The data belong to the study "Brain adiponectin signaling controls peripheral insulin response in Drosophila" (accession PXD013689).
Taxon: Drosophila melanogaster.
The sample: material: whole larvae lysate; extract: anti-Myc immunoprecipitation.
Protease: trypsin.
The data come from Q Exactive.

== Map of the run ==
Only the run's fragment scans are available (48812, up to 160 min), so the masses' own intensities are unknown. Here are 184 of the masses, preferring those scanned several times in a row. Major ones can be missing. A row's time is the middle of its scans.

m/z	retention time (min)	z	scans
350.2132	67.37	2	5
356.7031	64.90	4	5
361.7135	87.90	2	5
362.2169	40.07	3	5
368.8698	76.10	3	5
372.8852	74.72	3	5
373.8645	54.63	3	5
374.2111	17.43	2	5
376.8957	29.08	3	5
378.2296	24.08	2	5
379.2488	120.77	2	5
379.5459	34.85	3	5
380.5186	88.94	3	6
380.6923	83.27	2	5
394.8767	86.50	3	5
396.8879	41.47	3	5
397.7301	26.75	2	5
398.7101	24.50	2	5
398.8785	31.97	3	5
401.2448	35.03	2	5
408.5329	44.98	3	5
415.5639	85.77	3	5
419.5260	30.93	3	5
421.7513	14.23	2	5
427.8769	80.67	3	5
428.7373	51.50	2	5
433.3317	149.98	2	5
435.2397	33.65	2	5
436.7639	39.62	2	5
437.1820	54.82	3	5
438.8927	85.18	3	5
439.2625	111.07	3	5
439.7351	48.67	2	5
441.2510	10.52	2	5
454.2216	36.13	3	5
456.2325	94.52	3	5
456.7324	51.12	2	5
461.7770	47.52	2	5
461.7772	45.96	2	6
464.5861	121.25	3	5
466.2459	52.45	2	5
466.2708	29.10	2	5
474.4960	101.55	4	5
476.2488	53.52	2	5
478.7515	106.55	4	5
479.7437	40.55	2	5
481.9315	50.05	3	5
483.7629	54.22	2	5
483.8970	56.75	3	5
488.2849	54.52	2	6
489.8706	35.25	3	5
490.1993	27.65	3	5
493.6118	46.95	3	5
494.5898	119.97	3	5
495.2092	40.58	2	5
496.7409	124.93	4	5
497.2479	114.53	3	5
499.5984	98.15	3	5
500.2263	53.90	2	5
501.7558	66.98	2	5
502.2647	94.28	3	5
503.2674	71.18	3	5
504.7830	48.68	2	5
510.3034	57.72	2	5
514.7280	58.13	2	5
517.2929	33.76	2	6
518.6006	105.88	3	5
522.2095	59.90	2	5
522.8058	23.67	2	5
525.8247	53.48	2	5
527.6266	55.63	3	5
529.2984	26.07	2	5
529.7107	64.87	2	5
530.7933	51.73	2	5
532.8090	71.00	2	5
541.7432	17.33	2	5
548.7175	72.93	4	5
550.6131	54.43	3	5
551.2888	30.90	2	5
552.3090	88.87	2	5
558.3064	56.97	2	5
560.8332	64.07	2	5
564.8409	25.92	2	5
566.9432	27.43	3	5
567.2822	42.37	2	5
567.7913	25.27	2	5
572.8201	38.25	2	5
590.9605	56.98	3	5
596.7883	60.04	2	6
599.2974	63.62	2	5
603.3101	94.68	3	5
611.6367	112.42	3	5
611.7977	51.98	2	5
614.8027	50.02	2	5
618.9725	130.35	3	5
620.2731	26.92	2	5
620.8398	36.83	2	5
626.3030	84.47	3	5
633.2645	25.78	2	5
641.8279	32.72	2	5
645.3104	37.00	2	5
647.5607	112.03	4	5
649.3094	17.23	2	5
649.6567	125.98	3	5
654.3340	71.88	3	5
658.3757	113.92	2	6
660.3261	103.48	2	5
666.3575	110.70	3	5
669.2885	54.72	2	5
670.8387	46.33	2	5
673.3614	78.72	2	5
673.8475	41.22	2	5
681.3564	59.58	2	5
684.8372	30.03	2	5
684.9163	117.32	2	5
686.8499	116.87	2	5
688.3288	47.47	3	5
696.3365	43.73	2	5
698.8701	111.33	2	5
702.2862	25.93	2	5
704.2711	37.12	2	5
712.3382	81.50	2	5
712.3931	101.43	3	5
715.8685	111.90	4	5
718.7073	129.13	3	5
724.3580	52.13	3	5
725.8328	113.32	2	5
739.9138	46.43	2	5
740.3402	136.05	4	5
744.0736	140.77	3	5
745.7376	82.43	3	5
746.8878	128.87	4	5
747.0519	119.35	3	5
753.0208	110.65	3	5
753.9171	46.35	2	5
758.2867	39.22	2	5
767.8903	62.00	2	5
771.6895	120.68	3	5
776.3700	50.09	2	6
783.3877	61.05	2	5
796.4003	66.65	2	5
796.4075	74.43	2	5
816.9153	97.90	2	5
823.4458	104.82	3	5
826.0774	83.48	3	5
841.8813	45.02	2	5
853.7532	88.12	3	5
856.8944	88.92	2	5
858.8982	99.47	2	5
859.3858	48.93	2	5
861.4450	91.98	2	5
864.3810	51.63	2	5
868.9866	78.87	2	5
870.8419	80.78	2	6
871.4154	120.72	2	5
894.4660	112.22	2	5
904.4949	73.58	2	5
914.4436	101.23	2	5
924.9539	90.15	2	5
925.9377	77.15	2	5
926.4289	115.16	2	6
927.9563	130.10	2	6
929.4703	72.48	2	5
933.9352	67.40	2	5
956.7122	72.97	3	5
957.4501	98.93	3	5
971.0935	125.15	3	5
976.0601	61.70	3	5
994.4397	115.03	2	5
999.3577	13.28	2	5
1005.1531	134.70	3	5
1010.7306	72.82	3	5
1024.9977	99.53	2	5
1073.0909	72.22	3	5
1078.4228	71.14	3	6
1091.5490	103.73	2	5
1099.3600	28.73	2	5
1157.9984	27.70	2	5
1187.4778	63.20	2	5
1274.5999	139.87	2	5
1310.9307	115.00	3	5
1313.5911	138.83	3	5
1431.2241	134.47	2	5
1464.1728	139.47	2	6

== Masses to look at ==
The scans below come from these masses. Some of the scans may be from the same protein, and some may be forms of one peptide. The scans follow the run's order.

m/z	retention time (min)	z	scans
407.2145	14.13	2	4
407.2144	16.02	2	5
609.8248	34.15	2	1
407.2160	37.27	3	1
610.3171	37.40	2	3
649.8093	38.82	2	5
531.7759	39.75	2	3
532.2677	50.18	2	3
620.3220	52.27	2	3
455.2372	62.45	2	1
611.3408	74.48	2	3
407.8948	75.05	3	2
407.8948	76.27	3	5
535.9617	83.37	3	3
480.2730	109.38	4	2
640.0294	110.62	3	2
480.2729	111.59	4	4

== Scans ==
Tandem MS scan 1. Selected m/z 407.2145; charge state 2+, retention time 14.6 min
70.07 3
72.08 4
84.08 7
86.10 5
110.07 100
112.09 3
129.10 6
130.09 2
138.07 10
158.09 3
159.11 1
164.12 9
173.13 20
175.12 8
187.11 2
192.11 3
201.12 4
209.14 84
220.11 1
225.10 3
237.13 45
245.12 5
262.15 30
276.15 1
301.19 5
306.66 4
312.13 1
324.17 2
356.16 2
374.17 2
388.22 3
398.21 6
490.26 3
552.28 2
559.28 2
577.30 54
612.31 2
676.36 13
Leading candidate: HVSVESR
How sure: 99%
Close rivals: none found
From: Protein smoothened (smo, P91682)
Explained peaks: 110.07 is immonium H; 209.14 is a2; 577.30 is y5; 237.13 is b2; 262.15 is y2; 676.36 is y6; 175.12 is y1; 398.21 is precursor-18^2; 245.12 is y2-17; 72.08 is immonium V; 490.26 is y4; 158.09 is y1-17; 112.09 is immonium R-17; 187.11 is int(VS); 374.17 is y3-17; 559.28 is y5-18; 324.17 is b3; 552.28 is b5; 159.11 is int(VS-28)

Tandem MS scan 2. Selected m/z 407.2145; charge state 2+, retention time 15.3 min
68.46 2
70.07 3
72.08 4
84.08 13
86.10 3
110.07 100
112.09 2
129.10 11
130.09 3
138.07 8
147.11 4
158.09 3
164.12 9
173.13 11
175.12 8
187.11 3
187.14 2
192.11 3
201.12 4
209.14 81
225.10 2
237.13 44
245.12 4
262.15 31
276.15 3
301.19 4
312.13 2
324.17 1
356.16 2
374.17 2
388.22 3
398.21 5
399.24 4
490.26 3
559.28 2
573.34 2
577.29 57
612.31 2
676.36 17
Same precursor as scan 1. The peaks in common include that scan's b2, b3, y1, y2, y4, y5 and y6.
Leading candidate: HVSVESR
How sure: 99%
Close rivals: none found
From: Protein smoothened (smo, P91682)
Explained peaks: 110.07 is immonium H; 209.14 is a2; 577.29 is y5; 237.13 is b2; 262.15 is y2; 676.36 is y6; 175.12 is y1; 398.21 is precursor-18^2; 72.08 is immonium V; 245.12 is y2-17; 187.11 is int(VS); 490.26 is y4; 158.09 is y1-17; 374.17 is y3-17; 112.09 is immonium R-17; 559.28 is y5-18; 324.17 is b3

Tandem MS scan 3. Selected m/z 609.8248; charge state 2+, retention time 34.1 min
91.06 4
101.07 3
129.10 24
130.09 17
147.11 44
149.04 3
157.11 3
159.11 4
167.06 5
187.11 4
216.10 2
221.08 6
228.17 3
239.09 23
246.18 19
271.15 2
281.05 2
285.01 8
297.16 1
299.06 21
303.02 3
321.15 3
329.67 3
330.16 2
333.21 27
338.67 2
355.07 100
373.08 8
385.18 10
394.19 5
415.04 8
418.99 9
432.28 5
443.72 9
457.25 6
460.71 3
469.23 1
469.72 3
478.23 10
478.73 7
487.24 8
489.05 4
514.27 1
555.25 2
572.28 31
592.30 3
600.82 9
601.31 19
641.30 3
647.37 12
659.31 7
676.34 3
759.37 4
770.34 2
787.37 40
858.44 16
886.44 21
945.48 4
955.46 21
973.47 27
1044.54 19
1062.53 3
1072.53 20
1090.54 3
Leading candidate: RNSVDSQVSVK
How sure: 99%
Close rivals: none found
From: Protein smoothened (smo, P91682)
Explained peaks: 147.11 is y1; 787.37 is b7; 572.28 is b5; 973.47 is b9; 333.21 is y3; 129.10 is y1-18; 886.44 is b8; 955.46 is b9-18; 1072.53 is b10; 601.31 is precursor-17^2; 1044.54 is y10-18; 246.18 is y2; 130.09 is y1-17; 858.44 is a8; 647.37 is y6; 478.23 is b9-18^2; 385.18 is b7-18^2; 600.82 is precursor-18^2; 443.72 is b8^2; 487.24 is b9^2; 659.31 is b6; 478.73 is b9-17^2; 457.25 is b4; 394.19 is b7^2; 432.28 is y4; 945.48 is a9; 187.11 is int(SV); 159.11 is int(SV-28); 759.37 is a7; 321.15 is b6-18^2; 228.17 is y2-18; 101.07 is immonium Q; 641.30 is b6-18; 271.15 is b2; 770.34 is b7-17; 216.10 is int(SQ); 555.25 is b5-17; 330.16 is b6^2

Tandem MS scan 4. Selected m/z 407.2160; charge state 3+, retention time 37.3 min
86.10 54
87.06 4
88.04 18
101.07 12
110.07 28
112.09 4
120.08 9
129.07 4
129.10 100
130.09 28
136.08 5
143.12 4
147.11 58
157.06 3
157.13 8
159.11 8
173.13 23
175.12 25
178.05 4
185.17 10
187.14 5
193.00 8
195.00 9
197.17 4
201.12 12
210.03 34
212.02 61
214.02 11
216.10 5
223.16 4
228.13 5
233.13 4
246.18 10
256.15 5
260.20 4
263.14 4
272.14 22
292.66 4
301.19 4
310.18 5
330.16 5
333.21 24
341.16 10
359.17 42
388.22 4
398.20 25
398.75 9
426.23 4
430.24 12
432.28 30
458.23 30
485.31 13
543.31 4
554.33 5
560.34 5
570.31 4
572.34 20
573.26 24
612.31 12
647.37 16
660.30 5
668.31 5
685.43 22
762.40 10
Relative to scan 3, the neutral mass is about 0.99 Da heavier. Shared peaks include scan 3's y1, y2, y3, y4 and y6. Shifted by that mass: scan 3's b2 to 272.14, b4 to 458.23, b5 to 573.26, b6 to 660.30.
Leading candidate: RN[Deamidated]SVDSQVSVK
How sure: 99%
Close rivals: none found
From: Protein smoothened (smo, P91682)
Explained peaks: 129.10 is y1-18; 147.11 is y1; 359.17 is b3; 432.28 is y4; 458.23 is b4; 130.09 is y1-17; 573.26 is b5; 333.21 is y3; 272.14 is b2; 88.04 is immonium D; 647.37 is y6; 101.07 is immonium Q; 430.24 is a4; 762.40 is y7; 341.16 is b3-18; 246.18 is y2; 560.34 is y5; 660.30 is b6; 112.09 is immonium R-17; 543.31 is y5-17

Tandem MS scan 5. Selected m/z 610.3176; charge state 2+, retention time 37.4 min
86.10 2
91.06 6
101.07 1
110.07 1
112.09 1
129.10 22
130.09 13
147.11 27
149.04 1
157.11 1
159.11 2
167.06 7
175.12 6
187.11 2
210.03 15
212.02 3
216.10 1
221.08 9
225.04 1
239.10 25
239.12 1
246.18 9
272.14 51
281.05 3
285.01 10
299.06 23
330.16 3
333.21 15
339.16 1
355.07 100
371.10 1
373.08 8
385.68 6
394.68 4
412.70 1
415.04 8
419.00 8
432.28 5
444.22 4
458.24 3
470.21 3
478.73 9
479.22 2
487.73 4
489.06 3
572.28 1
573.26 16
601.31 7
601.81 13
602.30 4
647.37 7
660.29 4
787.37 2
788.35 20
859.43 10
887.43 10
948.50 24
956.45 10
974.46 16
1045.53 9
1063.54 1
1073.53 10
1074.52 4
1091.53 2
The same neutral mass as scan 4, at another charge and at about the same time. Recurring here: scan 4's b4, b5, b6, y1, y2, y3, y4 and y6.
Leading candidate: RN[Deamidated]SVDSQVSVK
How sure: 99%
Close rivals: none found
From: Protein smoothened (smo, P91682)
Explained peaks: 272.14 is b2; 147.11 is y1; 948.50 is y9; 129.10 is y1-18; 788.35 is b7; 974.46 is b9; 573.26 is b5; 333.21 is y3; 130.09 is y1-17; 601.81 is precursor-17^2; 956.45 is b9-18; 1073.53 is b10; 859.43 is a8; 887.43 is b8; 246.18 is y2; 478.73 is b9-18^2; 1045.53 is y10-18; 601.31 is precursor-18^2; 647.37 is y6; 385.68 is b7-18^2; 432.28 is y4; 394.68 is b7^2; 444.22 is b8^2; 660.29 is b6; 487.73 is b9^2; 458.24 is b4; 479.22 is b9-17^2; 159.11 is int(SV-28); 187.11 is int(SV); 101.07 is immonium Q; 112.09 is immonium R-17; 216.10 is int(SQ)

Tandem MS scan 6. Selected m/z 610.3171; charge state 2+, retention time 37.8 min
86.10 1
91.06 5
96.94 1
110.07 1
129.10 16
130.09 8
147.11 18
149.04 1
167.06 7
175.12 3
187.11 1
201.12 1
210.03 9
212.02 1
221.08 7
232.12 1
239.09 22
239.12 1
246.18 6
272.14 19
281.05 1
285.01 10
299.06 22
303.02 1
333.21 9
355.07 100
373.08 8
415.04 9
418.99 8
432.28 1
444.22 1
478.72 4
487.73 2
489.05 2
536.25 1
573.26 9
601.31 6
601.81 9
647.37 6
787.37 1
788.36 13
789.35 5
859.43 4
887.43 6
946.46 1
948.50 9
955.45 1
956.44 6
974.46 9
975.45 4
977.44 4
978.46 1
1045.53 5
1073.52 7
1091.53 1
Same precursor as scan 5 and at about the same time. The peaks in common include that scan's b9^2, b10, y1, y2, y3, y4, y6 and y9.
Leading candidate: RN[Deamidated]SVDSQVSVK
How sure: 99%
Close rivals: none found
From: Protein smoothened (smo, P91682)
Explained peaks: 272.14 is b2; 147.11 is y1; 129.10 is y1-18; 788.36 is b7; 573.26 is b5; 601.81 is precursor-17^2; 948.50 is y9; 333.21 is y3; 974.46 is b9; 130.09 is y1-17; 1073.52 is b10; 956.44 is b9-18; 601.31 is precursor-18^2; 246.18 is y2; 887.43 is b8; 647.37 is y6; 1045.53 is a10; 859.43 is a8; 478.72 is b9-18^2; 487.73 is b9^2; 444.22 is b8^2; 946.46 is a9; 432.28 is y4

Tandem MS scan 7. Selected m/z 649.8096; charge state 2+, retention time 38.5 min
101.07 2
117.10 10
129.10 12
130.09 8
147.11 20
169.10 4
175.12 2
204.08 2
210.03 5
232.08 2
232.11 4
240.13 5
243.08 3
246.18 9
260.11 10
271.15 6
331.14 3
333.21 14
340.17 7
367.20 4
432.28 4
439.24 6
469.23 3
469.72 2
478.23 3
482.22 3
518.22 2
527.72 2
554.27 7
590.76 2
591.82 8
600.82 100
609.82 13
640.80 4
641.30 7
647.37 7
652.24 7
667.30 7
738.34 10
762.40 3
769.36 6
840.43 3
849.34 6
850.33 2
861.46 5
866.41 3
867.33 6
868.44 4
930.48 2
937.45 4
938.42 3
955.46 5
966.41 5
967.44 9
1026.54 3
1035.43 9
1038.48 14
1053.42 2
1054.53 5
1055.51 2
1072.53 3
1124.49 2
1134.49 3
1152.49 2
Relative to scan 3, this peptide measures about 79.97 Da heavier. The peaks in common include scan 3's b2, y1, y2, y3, y4 and y6. Moved by the same mass: scan 3's b5 to 652.24, b7 to 867.33, b8 to 966.41, b9 to 1053.42, b10 to 1152.49.
Leading candidate: RNS[Phospho]VDSQVSVK
How sure: 99%
Close rivals: none found
From: Protein smoothened (smo, P91682)
Explained peaks: 600.82 is precursor-98^2; 147.11 is y1; 333.21 is y3; 1035.43 is b9-18; 246.18 is y2; 130.09 is y1-17; 652.24 is b5; 647.37 is y6; 340.17 is b3-98; 554.27 is b5-98; 641.30 is precursor-17^2; 867.33 is b7; 271.15 is b2; 439.24 is b4-98; 769.36 is b7-98; 966.41 is b8; 1054.53 is b10-98; 955.46 is b9-98; 861.46 is y8; 868.44 is b8-98; 640.80 is precursor-18^2; 432.28 is y4; 762.40 is y7; 478.23 is b9-98^2; 1134.49 is b10-18; 518.22 is b9-18^2; 930.48 is y9-98; 1152.49 is b10; 1053.42 is b9; 1124.49 is y10-18

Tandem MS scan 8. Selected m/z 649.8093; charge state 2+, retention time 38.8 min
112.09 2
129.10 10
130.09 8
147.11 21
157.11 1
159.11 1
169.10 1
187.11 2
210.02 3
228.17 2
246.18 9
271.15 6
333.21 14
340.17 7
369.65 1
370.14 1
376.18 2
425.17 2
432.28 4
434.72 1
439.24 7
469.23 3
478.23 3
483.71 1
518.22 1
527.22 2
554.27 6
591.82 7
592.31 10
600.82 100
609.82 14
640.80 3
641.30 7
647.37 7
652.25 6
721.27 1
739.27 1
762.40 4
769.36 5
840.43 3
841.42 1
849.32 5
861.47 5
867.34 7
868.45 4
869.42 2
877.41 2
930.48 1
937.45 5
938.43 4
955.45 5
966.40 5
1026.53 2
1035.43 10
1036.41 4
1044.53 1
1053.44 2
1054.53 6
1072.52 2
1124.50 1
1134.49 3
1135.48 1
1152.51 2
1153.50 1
Same precursor as scan 7 and at about the same time. Recurring here: scan 7's b10, y1, y2, y3, y4, y6, y7 and y8.
Leading candidate: RNS[Phospho]VDSQVSVK
How sure: 99%
Close rivals: none found
From: Protein smoothened (smo, P91682)
Explained peaks: 600.82 is precursor-98^2; 147.11 is y1; 333.21 is y3; 1035.43 is b9-18; 129.10 is y1-18; 246.18 is y2; 130.09 is y1-17; 647.37 is y6; 641.30 is precursor-17^2; 340.17 is b3-98; 439.24 is b4-98; 867.34 is b7; 271.15 is b2; 652.25 is b5; 554.27 is b5-98; 1054.53 is b10-98; 849.32 is b7-18; 955.45 is b9-98; 769.36 is b7-98; 861.47 is y8; 966.40 is b8; 432.28 is y4; 762.40 is y7; 1036.41 is b9-17; 640.80 is precursor-18^2; 1134.49 is b10-18; 478.23 is b9-98^2; 1053.44 is b9; 112.09 is immonium R-17; 1152.51 is b10; 425.17 is b7-18^2; 527.22 is b9^2; 187.11 is int(VS); 228.17 is y2-18; 518.22 is b9-18^2; 1135.48 is b10-17; 1044.53 is y10-98; 159.11 is int(VS-28); 434.72 is b8-98^2; 721.27 is b6-18; 1124.50 is y10-18; 483.71 is b8^2; 739.27 is b6; 370.14 is b6^2; 169.10 is int(VS-18)

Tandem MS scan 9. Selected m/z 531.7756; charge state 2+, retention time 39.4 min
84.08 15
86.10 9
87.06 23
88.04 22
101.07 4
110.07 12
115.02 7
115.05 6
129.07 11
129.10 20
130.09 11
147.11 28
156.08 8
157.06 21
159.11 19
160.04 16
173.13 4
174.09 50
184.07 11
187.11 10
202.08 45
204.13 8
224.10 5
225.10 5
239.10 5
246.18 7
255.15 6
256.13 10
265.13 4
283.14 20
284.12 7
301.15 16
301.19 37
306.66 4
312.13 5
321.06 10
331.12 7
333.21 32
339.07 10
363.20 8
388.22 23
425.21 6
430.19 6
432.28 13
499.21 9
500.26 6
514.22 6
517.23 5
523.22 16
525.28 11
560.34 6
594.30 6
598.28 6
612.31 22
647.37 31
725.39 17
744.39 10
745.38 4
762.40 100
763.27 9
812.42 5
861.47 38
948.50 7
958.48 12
Against scan 3, this peptide measures about 156.10 Da lighter. Recurring here: that scan's y1, y2, y3, y4 and y6. Shifted by that mass: scan 3's b4 to 301.15 (b3 here).
Leading candidate: NSVDSQVSVK
How sure: 99%
Close rivals: none found
From: Protein smoothened (smo, P91682)
Explained peaks: 762.40 is y7; 174.09 is a2; 202.08 is b2; 861.47 is y8; 333.21 is y3; 647.37 is y6; 147.11 is y1; 87.06 is a1; 88.04 is immonium D; 129.10 is y1-18; 283.14 is b3-18; 159.11 is int(SV-28); 301.15 is b3; 84.08 is immonium K-17; 432.28 is y4; 184.07 is b2-18; 130.09 is y1-17; 744.39 is y7-18; 187.11 is int(SV); 331.12 is int(DSQ); 284.12 is b3-17; 948.50 is y9; 246.18 is y2; 560.34 is y5; 430.19 is int(VDSQ); 101.07 is immonium Q

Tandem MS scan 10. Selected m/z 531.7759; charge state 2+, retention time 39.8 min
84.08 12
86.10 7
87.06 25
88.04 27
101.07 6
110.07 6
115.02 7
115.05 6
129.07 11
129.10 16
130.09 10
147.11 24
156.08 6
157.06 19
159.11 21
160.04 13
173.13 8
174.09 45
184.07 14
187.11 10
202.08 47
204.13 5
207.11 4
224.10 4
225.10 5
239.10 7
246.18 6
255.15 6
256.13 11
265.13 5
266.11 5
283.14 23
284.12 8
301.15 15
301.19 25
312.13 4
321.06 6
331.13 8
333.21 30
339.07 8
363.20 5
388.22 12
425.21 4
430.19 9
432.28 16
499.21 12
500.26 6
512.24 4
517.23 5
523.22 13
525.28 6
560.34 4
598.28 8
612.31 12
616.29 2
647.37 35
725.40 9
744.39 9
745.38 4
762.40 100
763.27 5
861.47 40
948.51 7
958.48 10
The same precursor as scan 9 and at about the same time. The peaks in common include that scan's y2, y3, y4, y5, y6, y7, y8 and y9.
Leading candidate: NSVDSQVSVK
How sure: 99%
Close rivals: none found
From: Protein smoothened (smo, P91682)
Explained peaks: 762.40 is y7; 202.08 is b2; 174.09 is a2; 861.47 is y8; 647.37 is y6; 333.21 is y3; 88.04 is immonium D; 87.06 is a1; 147.11 is y1; 283.14 is b3-18; 159.11 is int(SV-28); 129.10 is y1-18; 432.28 is y4; 301.15 is b3; 184.07 is b2-18; 84.08 is immonium K-17; 187.11 is int(SV); 130.09 is y1-17; 430.19 is int(VDSQ); 744.39 is y7-18; 284.12 is b3-17; 331.13 is int(DSQ); 948.51 is y9; 246.18 is y2; 101.07 is immonium Q; 745.38 is y7-17; 560.34 is y5

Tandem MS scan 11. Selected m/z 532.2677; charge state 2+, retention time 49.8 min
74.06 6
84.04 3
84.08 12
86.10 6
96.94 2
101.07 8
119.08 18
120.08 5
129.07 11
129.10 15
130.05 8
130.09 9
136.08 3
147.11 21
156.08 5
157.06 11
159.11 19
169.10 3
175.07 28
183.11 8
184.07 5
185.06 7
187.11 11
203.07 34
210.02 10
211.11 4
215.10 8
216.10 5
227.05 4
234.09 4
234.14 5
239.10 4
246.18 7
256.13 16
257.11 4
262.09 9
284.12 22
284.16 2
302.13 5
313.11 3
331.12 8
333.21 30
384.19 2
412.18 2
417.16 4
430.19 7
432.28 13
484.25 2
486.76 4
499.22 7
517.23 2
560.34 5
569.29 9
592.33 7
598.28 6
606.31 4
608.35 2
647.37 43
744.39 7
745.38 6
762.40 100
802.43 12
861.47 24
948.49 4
Against scan 10, this peptide measures about 0.98 Da heavier. Recurring here: scan 10's y2, y3, y4, y5, y6, y7, y8 and y9. Moved by the same mass: that scan's b2 to 203.07, b3 to 302.13.
Leading candidate: N[Deamidated]SVDSQVSVK
How sure: 99%
Close rivals: none found
From: Protein smoothened (smo, P91682)
Explained peaks: 762.40 is y7; 647.37 is y6; 203.07 is b2; 333.21 is y3; 175.07 is a2; 861.47 is y8; 284.12 is b3-18; 147.11 is y1; 159.11 is int(SV-28); 129.10 is y1-18; 432.28 is y4; 84.08 is immonium K-17; 187.11 is int(SV); 130.09 is y1-17; 101.07 is immonium Q; 215.10 is int(VD); 331.12 is int(DSQ); 185.06 is b2-18; 430.19 is int(VDSQ); 744.39 is y7-18; 246.18 is y2; 745.38 is y7-17; 560.34 is y5; 216.10 is int(SQ); 302.13 is b3; 417.16 is b4; 948.49 is y9; 169.10 is int(SV-18); 313.11 is int(DSQ-18); 84.04 is immonium Q-17

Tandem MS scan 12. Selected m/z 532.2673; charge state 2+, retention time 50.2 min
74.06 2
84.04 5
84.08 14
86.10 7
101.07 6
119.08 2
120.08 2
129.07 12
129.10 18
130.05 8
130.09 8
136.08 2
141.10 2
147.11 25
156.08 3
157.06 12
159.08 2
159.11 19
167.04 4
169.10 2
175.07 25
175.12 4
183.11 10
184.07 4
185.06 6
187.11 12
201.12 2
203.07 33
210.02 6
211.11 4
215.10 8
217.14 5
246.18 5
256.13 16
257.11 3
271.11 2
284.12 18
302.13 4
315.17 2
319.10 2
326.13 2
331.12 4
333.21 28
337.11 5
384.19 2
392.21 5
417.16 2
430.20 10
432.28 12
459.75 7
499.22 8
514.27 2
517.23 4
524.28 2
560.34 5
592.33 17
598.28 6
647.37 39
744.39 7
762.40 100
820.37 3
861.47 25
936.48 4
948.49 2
Same precursor as scan 11 and at about the same time. Recurring here: scan 11's y2, y3, y4, y5, y6, y7, y8 and y9.
Leading candidate: N[Deamidated]SVDSQVSVK
How sure: 99%
Close rivals: none found
From: Protein smoothened (smo, P91682)
Explained peaks: 762.40 is y7; 647.37 is y6; 203.07 is b2; 333.21 is y3; 147.11 is y1; 861.47 is y8; 175.07 is a2; 159.11 is int(SV-28); 284.12 is b3-18; 129.10 is y1-18; 84.08 is immonium K-17; 432.28 is y4; 187.11 is int(SV); 430.20 is int(VDSQ); 215.10 is int(VD); 130.09 is y1-17; 744.39 is y7-18; 101.07 is immonium Q; 185.06 is b2-18; 560.34 is y5; 246.18 is y2; 84.04 is immonium Q-17; 331.12 is int(DSQ); 302.13 is b3; 417.16 is b4; 315.17 is int(SQV); 169.10 is int(SV-18); 948.49 is y9

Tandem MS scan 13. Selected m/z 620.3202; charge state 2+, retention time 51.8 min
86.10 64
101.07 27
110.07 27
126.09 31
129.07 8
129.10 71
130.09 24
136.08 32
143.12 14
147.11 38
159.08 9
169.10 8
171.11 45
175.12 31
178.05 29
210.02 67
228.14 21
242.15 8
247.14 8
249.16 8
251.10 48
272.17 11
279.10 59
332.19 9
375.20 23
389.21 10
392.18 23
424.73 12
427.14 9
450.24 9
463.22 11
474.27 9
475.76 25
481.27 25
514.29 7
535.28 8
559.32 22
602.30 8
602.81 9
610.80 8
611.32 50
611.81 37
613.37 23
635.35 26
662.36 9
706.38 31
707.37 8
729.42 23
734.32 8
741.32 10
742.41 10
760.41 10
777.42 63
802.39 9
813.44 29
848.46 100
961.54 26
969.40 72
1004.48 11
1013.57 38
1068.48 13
Leading candidate: DYIAAATGKSSR
How sure: 99%
Close rivals: none found
From: Protein smoothened (smo, P91682)
Explained peaks: 848.46 is y9; 86.10 is immonium L/I; 777.42 is y8; 279.10 is b2; 611.32 is precursor-18^2; 251.10 is a2; 611.81 is precursor-17^2; 136.08 is immonium Y; 175.12 is y1; 706.38 is y7; 961.54 is y10; 635.35 is y6; 481.27 is y10^2; 392.18 is b3; 424.73 is y9^2; 463.22 is b4; 389.21 is y8^2; 159.08 is int(TG)

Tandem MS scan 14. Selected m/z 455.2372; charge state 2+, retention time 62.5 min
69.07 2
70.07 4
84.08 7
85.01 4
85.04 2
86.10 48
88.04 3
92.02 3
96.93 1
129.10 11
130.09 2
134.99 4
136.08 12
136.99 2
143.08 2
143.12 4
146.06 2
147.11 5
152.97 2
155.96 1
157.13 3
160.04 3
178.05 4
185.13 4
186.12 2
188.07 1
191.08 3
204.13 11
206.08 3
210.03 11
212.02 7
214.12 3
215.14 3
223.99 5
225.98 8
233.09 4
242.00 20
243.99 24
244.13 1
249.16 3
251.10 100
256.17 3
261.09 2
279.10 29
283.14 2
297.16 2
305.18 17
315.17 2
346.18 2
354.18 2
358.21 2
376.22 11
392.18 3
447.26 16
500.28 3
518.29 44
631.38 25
Against scan 13, this peptide measures about 330.17 Da lighter. The peaks in common include scan 13's b2 and b3. Shifted by that mass: that scan's y6 to 305.18 (y3 here), y7 to 376.22 (y4 here), y8 to 447.26 (y5 here), y9 to 518.29 (y6 here), y10 to 631.38 (y7 here).
Leading candidate: DYIAAATGK
How sure: 99%
Close rivals: none found
From: Protein smoothened (smo, P91682)
Explained peaks: 251.10 is a2; 86.10 is immonium L/I; 518.29 is y6; 279.10 is b2; 631.38 is y7; 305.18 is y3; 447.26 is y5; 136.08 is immonium Y; 376.22 is y4; 204.13 is y2; 129.10 is y1-18; 84.08 is immonium K-17; 147.11 is y1; 185.13 is int(IA); 392.18 is b3; 214.12 is int(AAA); 88.04 is a1; 157.13 is int(IA-28); 500.28 is y6-18; 256.17 is int(IAA); 315.17 is int(AAAT); 261.09 is b2-18; 186.12 is y2-18; 130.09 is y1-17; 358.21 is y4-18; 143.08 is int(AA); 244.13 is int(AAT)

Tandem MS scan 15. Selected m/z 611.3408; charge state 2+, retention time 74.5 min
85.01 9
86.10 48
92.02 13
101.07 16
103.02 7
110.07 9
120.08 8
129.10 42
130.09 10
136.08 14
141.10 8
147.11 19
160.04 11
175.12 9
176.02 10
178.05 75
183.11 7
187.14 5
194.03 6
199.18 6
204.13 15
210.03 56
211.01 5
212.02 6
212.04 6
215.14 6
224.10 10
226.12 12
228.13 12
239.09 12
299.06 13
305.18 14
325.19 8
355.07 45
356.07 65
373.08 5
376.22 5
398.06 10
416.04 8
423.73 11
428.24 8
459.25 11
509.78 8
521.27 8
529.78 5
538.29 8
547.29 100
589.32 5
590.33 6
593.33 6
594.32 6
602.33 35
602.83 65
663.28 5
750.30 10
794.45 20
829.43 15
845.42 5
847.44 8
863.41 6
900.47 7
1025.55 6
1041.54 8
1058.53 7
Relative to scan 14, this peptide measures about 312.21 Da heavier. The peaks in common include that scan's y1, y2, y3 and y4.
Leading candidate: RRDYIAAATGK
How sure: 99%
Close rivals: none found
From: Protein smoothened (smo, P91682)
Explained peaks: 602.83 is precursor-17^2; 86.10 is immonium L/I; 129.10 is y1-18; 602.33 is precursor-18^2; 794.45 is y8; 147.11 is y1; 829.43 is b7-17; 204.13 is y2; 305.18 is y3; 136.08 is immonium Y; 459.25 is b8^2; 423.73 is b7^2; 130.09 is y1-17; 509.78 is b9^2; 428.24 is b3; 538.29 is b10^2; 1058.53 is b10-17; 900.47 is b8-17; 529.78 is b10-17^2; 376.22 is y4

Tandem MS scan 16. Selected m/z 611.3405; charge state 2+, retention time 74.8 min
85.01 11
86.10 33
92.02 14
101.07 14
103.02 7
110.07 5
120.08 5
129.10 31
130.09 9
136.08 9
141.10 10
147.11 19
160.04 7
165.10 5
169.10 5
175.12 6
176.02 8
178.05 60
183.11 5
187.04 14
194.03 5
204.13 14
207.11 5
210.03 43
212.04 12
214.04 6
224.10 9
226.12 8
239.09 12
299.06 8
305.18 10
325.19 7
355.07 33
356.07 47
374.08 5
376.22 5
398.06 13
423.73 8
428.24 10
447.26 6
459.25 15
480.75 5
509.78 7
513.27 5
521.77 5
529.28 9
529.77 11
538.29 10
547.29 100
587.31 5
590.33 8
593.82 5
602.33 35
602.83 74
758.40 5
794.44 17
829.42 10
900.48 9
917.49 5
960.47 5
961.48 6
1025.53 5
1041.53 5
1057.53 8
The same precursor as scan 15 and at about the same time. Shared peaks include scan 15's b8^2, b9^2, b10^2, y1, y2, y3, y4 and y8.
Leading candidate: RRDYIAAATGK
How sure: 99%
Close rivals: none found
From: Protein smoothened (smo, P91682)
Explained peaks: 602.83 is precursor-17^2; 602.33 is precursor-18^2; 86.10 is immonium L/I; 129.10 is y1-18; 147.11 is y1; 794.44 is y8; 459.25 is b8^2; 204.13 is y2; 529.77 is b10-17^2; 829.42 is b7-17; 305.18 is y3; 428.24 is b3; 538.29 is b10^2; 136.08 is immonium Y; 529.28 is b10-18^2; 130.09 is y1-17; 900.48 is b8-17; 423.73 is b7^2; 509.78 is b9^2; 447.26 is y5; 758.40 is b6-17; 376.22 is y4; 917.49 is b8

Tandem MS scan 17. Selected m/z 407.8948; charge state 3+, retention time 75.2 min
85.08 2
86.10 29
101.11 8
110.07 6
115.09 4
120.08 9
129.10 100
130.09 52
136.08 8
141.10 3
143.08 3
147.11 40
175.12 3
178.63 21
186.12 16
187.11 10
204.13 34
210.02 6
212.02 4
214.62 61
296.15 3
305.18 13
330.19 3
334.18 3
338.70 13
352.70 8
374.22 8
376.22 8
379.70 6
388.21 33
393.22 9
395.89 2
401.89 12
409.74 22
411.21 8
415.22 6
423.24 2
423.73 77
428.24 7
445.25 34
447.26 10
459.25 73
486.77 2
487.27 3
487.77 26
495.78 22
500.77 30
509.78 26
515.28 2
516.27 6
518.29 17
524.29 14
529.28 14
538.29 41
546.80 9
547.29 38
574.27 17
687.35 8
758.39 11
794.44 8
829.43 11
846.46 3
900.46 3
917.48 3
Same neutral mass as scan 16, in a different charge state and at about the same time. The peaks in common include scan 16's b9^2, b10^2, y1, y2, y3, y4, y5 and y8.
Leading candidate: RRDYIAAATGK
How sure: 99%
Close rivals: none found
From: Protein smoothened (smo, P91682)
Explained peaks: 129.10 is y1-18; 423.73 is b7^2; 459.25 is b8^2; 214.62 is b3^2; 130.09 is y1-17; 538.29 is b10^2; 147.11 is y1; 204.13 is y2; 388.21 is b6^2; 500.77 is b9-18^2; 86.10 is immonium L/I; 509.78 is b9^2; 518.29 is y6; 574.27 is b4-17; 186.12 is y2-18; 529.28 is b10-18^2; 305.18 is y3; 401.89 is precursor-18^3; 758.39 is b6-17; 829.43 is b7-17; 187.11 is y2-17; 447.26 is y5; 352.70 is b5^2; 411.21 is b3-17; 136.08 is immonium Y; 794.44 is y8; 376.22 is y4; 687.35 is b5-17; 101.11 is immonium K; 428.24 is b3; 379.70 is b6-17^2; 415.22 is b7-17^2; 115.09 is int(AA-28); 900.46 is b8-17; 296.15 is b4^2; 143.08 is int(AA); 846.46 is b7

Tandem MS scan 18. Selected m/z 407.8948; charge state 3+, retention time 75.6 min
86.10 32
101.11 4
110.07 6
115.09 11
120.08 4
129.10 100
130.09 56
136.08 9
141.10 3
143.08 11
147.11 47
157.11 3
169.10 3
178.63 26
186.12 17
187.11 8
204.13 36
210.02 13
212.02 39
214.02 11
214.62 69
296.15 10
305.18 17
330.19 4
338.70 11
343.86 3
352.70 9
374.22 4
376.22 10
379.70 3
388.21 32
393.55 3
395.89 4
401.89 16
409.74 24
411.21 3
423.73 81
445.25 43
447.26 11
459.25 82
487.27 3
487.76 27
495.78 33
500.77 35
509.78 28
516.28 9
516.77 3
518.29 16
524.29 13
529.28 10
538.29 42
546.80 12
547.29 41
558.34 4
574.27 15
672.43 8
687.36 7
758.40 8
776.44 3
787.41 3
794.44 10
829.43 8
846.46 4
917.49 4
Same precursor as scan 17 and at about the same time. Shared peaks include scan 17's b10^2, y1, y2, y3, y4, y5, y6 and y8.
Leading candidate: RRDYIAAATGK
How sure: 99%
Close rivals: none found
From: Protein smoothened (smo, P91682)
Explained peaks: 129.10 is y1-18; 459.25 is b8^2; 423.73 is b7^2; 214.62 is b3^2; 130.09 is y1-17; 147.11 is y1; 538.29 is b10^2; 204.13 is y2; 500.77 is b9-18^2; 86.10 is immonium L/I; 388.21 is b6^2; 509.78 is b9^2; 186.12 is y2-18; 305.18 is y3; 518.29 is y6; 401.89 is precursor-18^3; 574.27 is b4-17; 524.29 is y10-18^2; 115.09 is int(AA-28); 447.26 is y5; 143.08 is int(AA); 376.22 is y4; 529.28 is b10-18^2; 794.44 is y8; 296.15 is b4^2; 136.08 is immonium Y; 352.70 is b5^2; 758.40 is b6-17; 829.43 is b7-17; 187.11 is y2-17; 687.36 is b5-17; 846.46 is b7; 101.11 is immonium K; 917.49 is b8; 157.11 is b2^2; 411.21 is b3-17; 379.70 is b6-17^2; 776.44 is y8-18

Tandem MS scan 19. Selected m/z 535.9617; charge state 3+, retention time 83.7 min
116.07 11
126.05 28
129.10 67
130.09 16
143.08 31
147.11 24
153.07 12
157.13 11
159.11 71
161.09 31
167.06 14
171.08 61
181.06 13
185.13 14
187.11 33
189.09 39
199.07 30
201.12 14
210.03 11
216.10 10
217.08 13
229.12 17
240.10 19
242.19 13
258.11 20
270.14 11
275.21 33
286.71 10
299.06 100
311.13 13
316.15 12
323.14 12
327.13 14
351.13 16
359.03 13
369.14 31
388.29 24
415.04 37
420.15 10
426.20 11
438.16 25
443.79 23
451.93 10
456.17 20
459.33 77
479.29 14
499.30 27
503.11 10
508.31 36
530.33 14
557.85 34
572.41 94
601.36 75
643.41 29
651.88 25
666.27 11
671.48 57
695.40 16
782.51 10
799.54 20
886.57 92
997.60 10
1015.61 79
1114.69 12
Leading candidate: ESSTSVESQVIALKK
How sure: 99%
Close rivals: none found
From: Protein smoothened (smo, P91682)
Explained peaks: 572.41 is y5; 886.57 is y8; 1015.61 is y9; 459.33 is y4; 601.36 is y11^2; 159.11 is int(SV-28); 129.10 is y1-18; 671.48 is y6; 189.09 is a2; 508.31 is y9^2; 557.85 is y10^2; 275.21 is y2; 187.11 is int(SV); 199.07 is b2-18; 499.30 is y9-18^2; 651.88 is y12^2; 147.11 is y1; 388.29 is y3; 443.79 is y8^2; 799.54 is y7; 229.12 is int(VE); 130.09 is y1-17; 695.40 is y13^2; 201.12 is int(VE-28); 185.13 is int(IA); 242.19 is int(LK); 217.08 is b2; 316.15 is int(SVE); 1114.69 is y10; 157.13 is int(IA-28); 216.10 is int(SQ); 286.71 is y5^2; 997.60 is y9-18; 782.51 is y7-17

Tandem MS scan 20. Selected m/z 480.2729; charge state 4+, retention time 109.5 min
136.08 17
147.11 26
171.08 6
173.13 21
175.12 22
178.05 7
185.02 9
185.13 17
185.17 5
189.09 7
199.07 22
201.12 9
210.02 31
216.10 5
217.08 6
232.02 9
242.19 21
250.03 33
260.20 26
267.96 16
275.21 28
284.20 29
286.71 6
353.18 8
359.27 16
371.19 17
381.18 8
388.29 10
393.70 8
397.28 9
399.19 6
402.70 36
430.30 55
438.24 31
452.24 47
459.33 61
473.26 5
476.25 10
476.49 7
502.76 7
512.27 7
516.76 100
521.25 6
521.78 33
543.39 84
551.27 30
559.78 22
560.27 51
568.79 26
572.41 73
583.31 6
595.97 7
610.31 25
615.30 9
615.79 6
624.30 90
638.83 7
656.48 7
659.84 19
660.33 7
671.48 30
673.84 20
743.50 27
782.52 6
Compared with scan 19, this peptide measures about 312.20 Da heavier. Shared peaks include that scan's y1, y2, y3, y4, y5, y5^2 and y6.
Leading candidate: RRESSTSVESQVIALKK
How sure: 99%
Close rivals: none found
From: Protein smoothened (smo, P91682)
Explained peaks: 516.76 is b9^2; 624.30 is b11^2; 572.41 is y5; 459.33 is y4; 560.27 is b10^2; 452.24 is b8^2; 402.70 is b7^2; 671.48 is y6; 551.27 is b10-18^2; 284.20 is int(VIA); 275.21 is y2; 147.11 is y1; 199.07 is int(ES-18); 242.19 is int(LK); 673.84 is b12^2; 185.13 is int(IA); 388.29 is y3; 615.30 is b11-18^2; 397.28 is int(VIAL); 393.70 is b7-18^2; 189.09 is int(ST); 171.08 is int(ST-18); 615.79 is b11-17^2; 286.71 is y5^2; 782.52 is y7-17; 217.08 is int(ES); 216.10 is int(SQ)

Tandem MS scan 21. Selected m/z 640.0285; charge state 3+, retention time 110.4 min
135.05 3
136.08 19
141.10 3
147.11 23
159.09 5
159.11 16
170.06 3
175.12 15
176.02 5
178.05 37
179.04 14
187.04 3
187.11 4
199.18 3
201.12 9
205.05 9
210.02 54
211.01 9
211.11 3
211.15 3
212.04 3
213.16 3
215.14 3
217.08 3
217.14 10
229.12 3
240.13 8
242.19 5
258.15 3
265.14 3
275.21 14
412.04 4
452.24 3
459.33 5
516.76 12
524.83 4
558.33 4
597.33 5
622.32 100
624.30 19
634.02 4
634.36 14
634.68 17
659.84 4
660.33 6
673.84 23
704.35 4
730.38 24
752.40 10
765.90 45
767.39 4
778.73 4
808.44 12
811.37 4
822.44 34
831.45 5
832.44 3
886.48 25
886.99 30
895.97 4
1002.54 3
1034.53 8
The same neutral mass as scan 20, in a different charge state. Recurring here: that scan's b8^2, b9^2, b11^2, b12^2, y1, y2 and y4.
Leading candidate: RRESSTSVESQVIALKK
How sure: 99%
Close rivals: none found
From: Protein smoothened (smo, P91682)
Explained peaks: 765.90 is b14^2; 822.44 is b15^2; 886.99 is b16^2 M+1; 886.48 is b16^2; 730.38 is b13^2; 673.84 is b12^2; 147.11 is y1; 624.30 is b11^2; 275.21 is y2; 634.36 is precursor-17^3; 516.76 is b9^2; 459.33 is y4; 634.02 is precursor-18^3; 452.24 is b8^2; 265.14 is b4^2

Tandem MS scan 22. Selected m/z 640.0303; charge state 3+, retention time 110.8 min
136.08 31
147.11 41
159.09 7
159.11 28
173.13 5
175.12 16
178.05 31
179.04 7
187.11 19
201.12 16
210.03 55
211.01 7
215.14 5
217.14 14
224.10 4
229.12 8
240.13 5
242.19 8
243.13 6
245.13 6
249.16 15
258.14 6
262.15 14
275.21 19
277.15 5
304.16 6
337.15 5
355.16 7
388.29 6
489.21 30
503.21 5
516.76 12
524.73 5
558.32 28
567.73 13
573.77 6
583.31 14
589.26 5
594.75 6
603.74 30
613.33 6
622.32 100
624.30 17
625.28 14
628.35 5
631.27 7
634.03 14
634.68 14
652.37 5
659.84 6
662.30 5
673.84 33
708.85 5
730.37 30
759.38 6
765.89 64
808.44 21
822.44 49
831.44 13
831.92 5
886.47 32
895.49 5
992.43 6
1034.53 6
Same precursor as scan 21 and at about the same time. Shared peaks include that scan's b11^2, b12^2, b13^2, b14^2, b15^2, b16^2, y1 and y2.
Leading candidate: RRESSTSVESQVIALKK
How sure: 90%
Close rivals: none found
From: Protein smoothened (smo, P91682)
Explained peaks: 765.89 is b14^2; 822.44 is b15^2; 147.11 is y1; 673.84 is b12^2; 886.47 is b16^2; 730.37 is b13^2; 275.21 is y2; 624.30 is b11^2; 634.03 is precursor-18^3; 516.76 is b9^2; 388.29 is y3

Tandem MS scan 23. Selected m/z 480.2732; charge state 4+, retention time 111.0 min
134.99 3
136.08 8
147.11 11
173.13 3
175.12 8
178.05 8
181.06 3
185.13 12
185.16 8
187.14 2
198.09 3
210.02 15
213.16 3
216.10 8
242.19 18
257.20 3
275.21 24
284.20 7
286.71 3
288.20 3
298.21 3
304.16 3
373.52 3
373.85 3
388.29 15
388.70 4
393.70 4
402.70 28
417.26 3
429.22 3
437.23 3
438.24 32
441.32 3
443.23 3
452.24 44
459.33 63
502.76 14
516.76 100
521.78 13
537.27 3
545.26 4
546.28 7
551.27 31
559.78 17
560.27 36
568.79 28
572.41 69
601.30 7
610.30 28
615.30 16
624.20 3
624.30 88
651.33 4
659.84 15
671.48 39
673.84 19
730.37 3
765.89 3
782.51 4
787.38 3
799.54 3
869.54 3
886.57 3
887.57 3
The same neutral mass as scan 21, in a different charge state. Shared peaks include that scan's b8^2, b9^2, b11^2, b12^2, b14^2, y1, y2 and y4.
Leading candidate: RRESSTSVESQVIALKK
How sure: 99%
Close rivals: none found
From: Protein smoothened (smo, P91682)
Explained peaks: 516.76 is b9^2; 624.30 is b11^2; 572.41 is y5; 459.33 is y4; 452.24 is b8^2; 671.48 is y6; 560.27 is b10^2; 551.27 is b10-18^2; 402.70 is b7^2; 275.21 is y2; 673.84 is b12^2; 242.19 is int(LK); 615.30 is b11-18^2; 388.29 is y3; 185.13 is int(IA); 147.11 is y1; 216.10 is int(SQ); 185.16 is int(VI-28); 284.20 is int(VIA); 782.51 is y7-17; 393.70 is b7-18^2; 298.21 is int(IAL); 799.54 is y7; 443.23 is b8-18^2; 886.57 is y8; 286.71 is y5^2; 257.20 is y2-18; 765.89 is b14^2; 373.85 is b10^3; 441.32 is y4-18; 869.54 is y8-17; 213.16 is int(VI); 198.09 is int(SQ-18)

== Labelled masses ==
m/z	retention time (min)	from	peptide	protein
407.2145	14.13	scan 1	HVSVESR	smo
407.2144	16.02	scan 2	HVSVESR	smo
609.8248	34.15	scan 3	RNSVDSQVSVK	smo
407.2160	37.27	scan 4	RN[Deamidated]SVDSQVSVK	smo
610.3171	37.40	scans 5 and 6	RN[Deamidated]SVDSQVSVK	smo
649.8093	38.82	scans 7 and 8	RNS[Phospho]VDSQVSVK	smo
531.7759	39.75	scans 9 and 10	NSVDSQVSVK	smo
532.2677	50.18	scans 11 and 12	N[Deamidated]SVDSQVSVK	smo
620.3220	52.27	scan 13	DYIAAATGKSSR	smo
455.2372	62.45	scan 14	DYIAAATGK	smo
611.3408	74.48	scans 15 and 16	RRDYIAAATGK	smo
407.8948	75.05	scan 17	RRDYIAAATGK	smo
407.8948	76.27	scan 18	RRDYIAAATGK	smo
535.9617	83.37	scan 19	ESSTSVESQVIALKK	smo
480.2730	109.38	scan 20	RRESSTSVESQVIALKK	smo
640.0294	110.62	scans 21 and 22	RRESSTSVESQVIALKK	smo
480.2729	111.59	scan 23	RRESSTSVESQVIALKK	smo

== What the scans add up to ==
- Scans 1, 2, 3, 4, 5, 6, 7, 8, 9, 10, 11, 12, 13, 14, 15, 16, 17, 18, 19, 20, 21, 22 and 23: 8 peptides of Protein smoothened (smo, P91682). These scans cover residues 678-695 and 723-753 of its 1036 residues.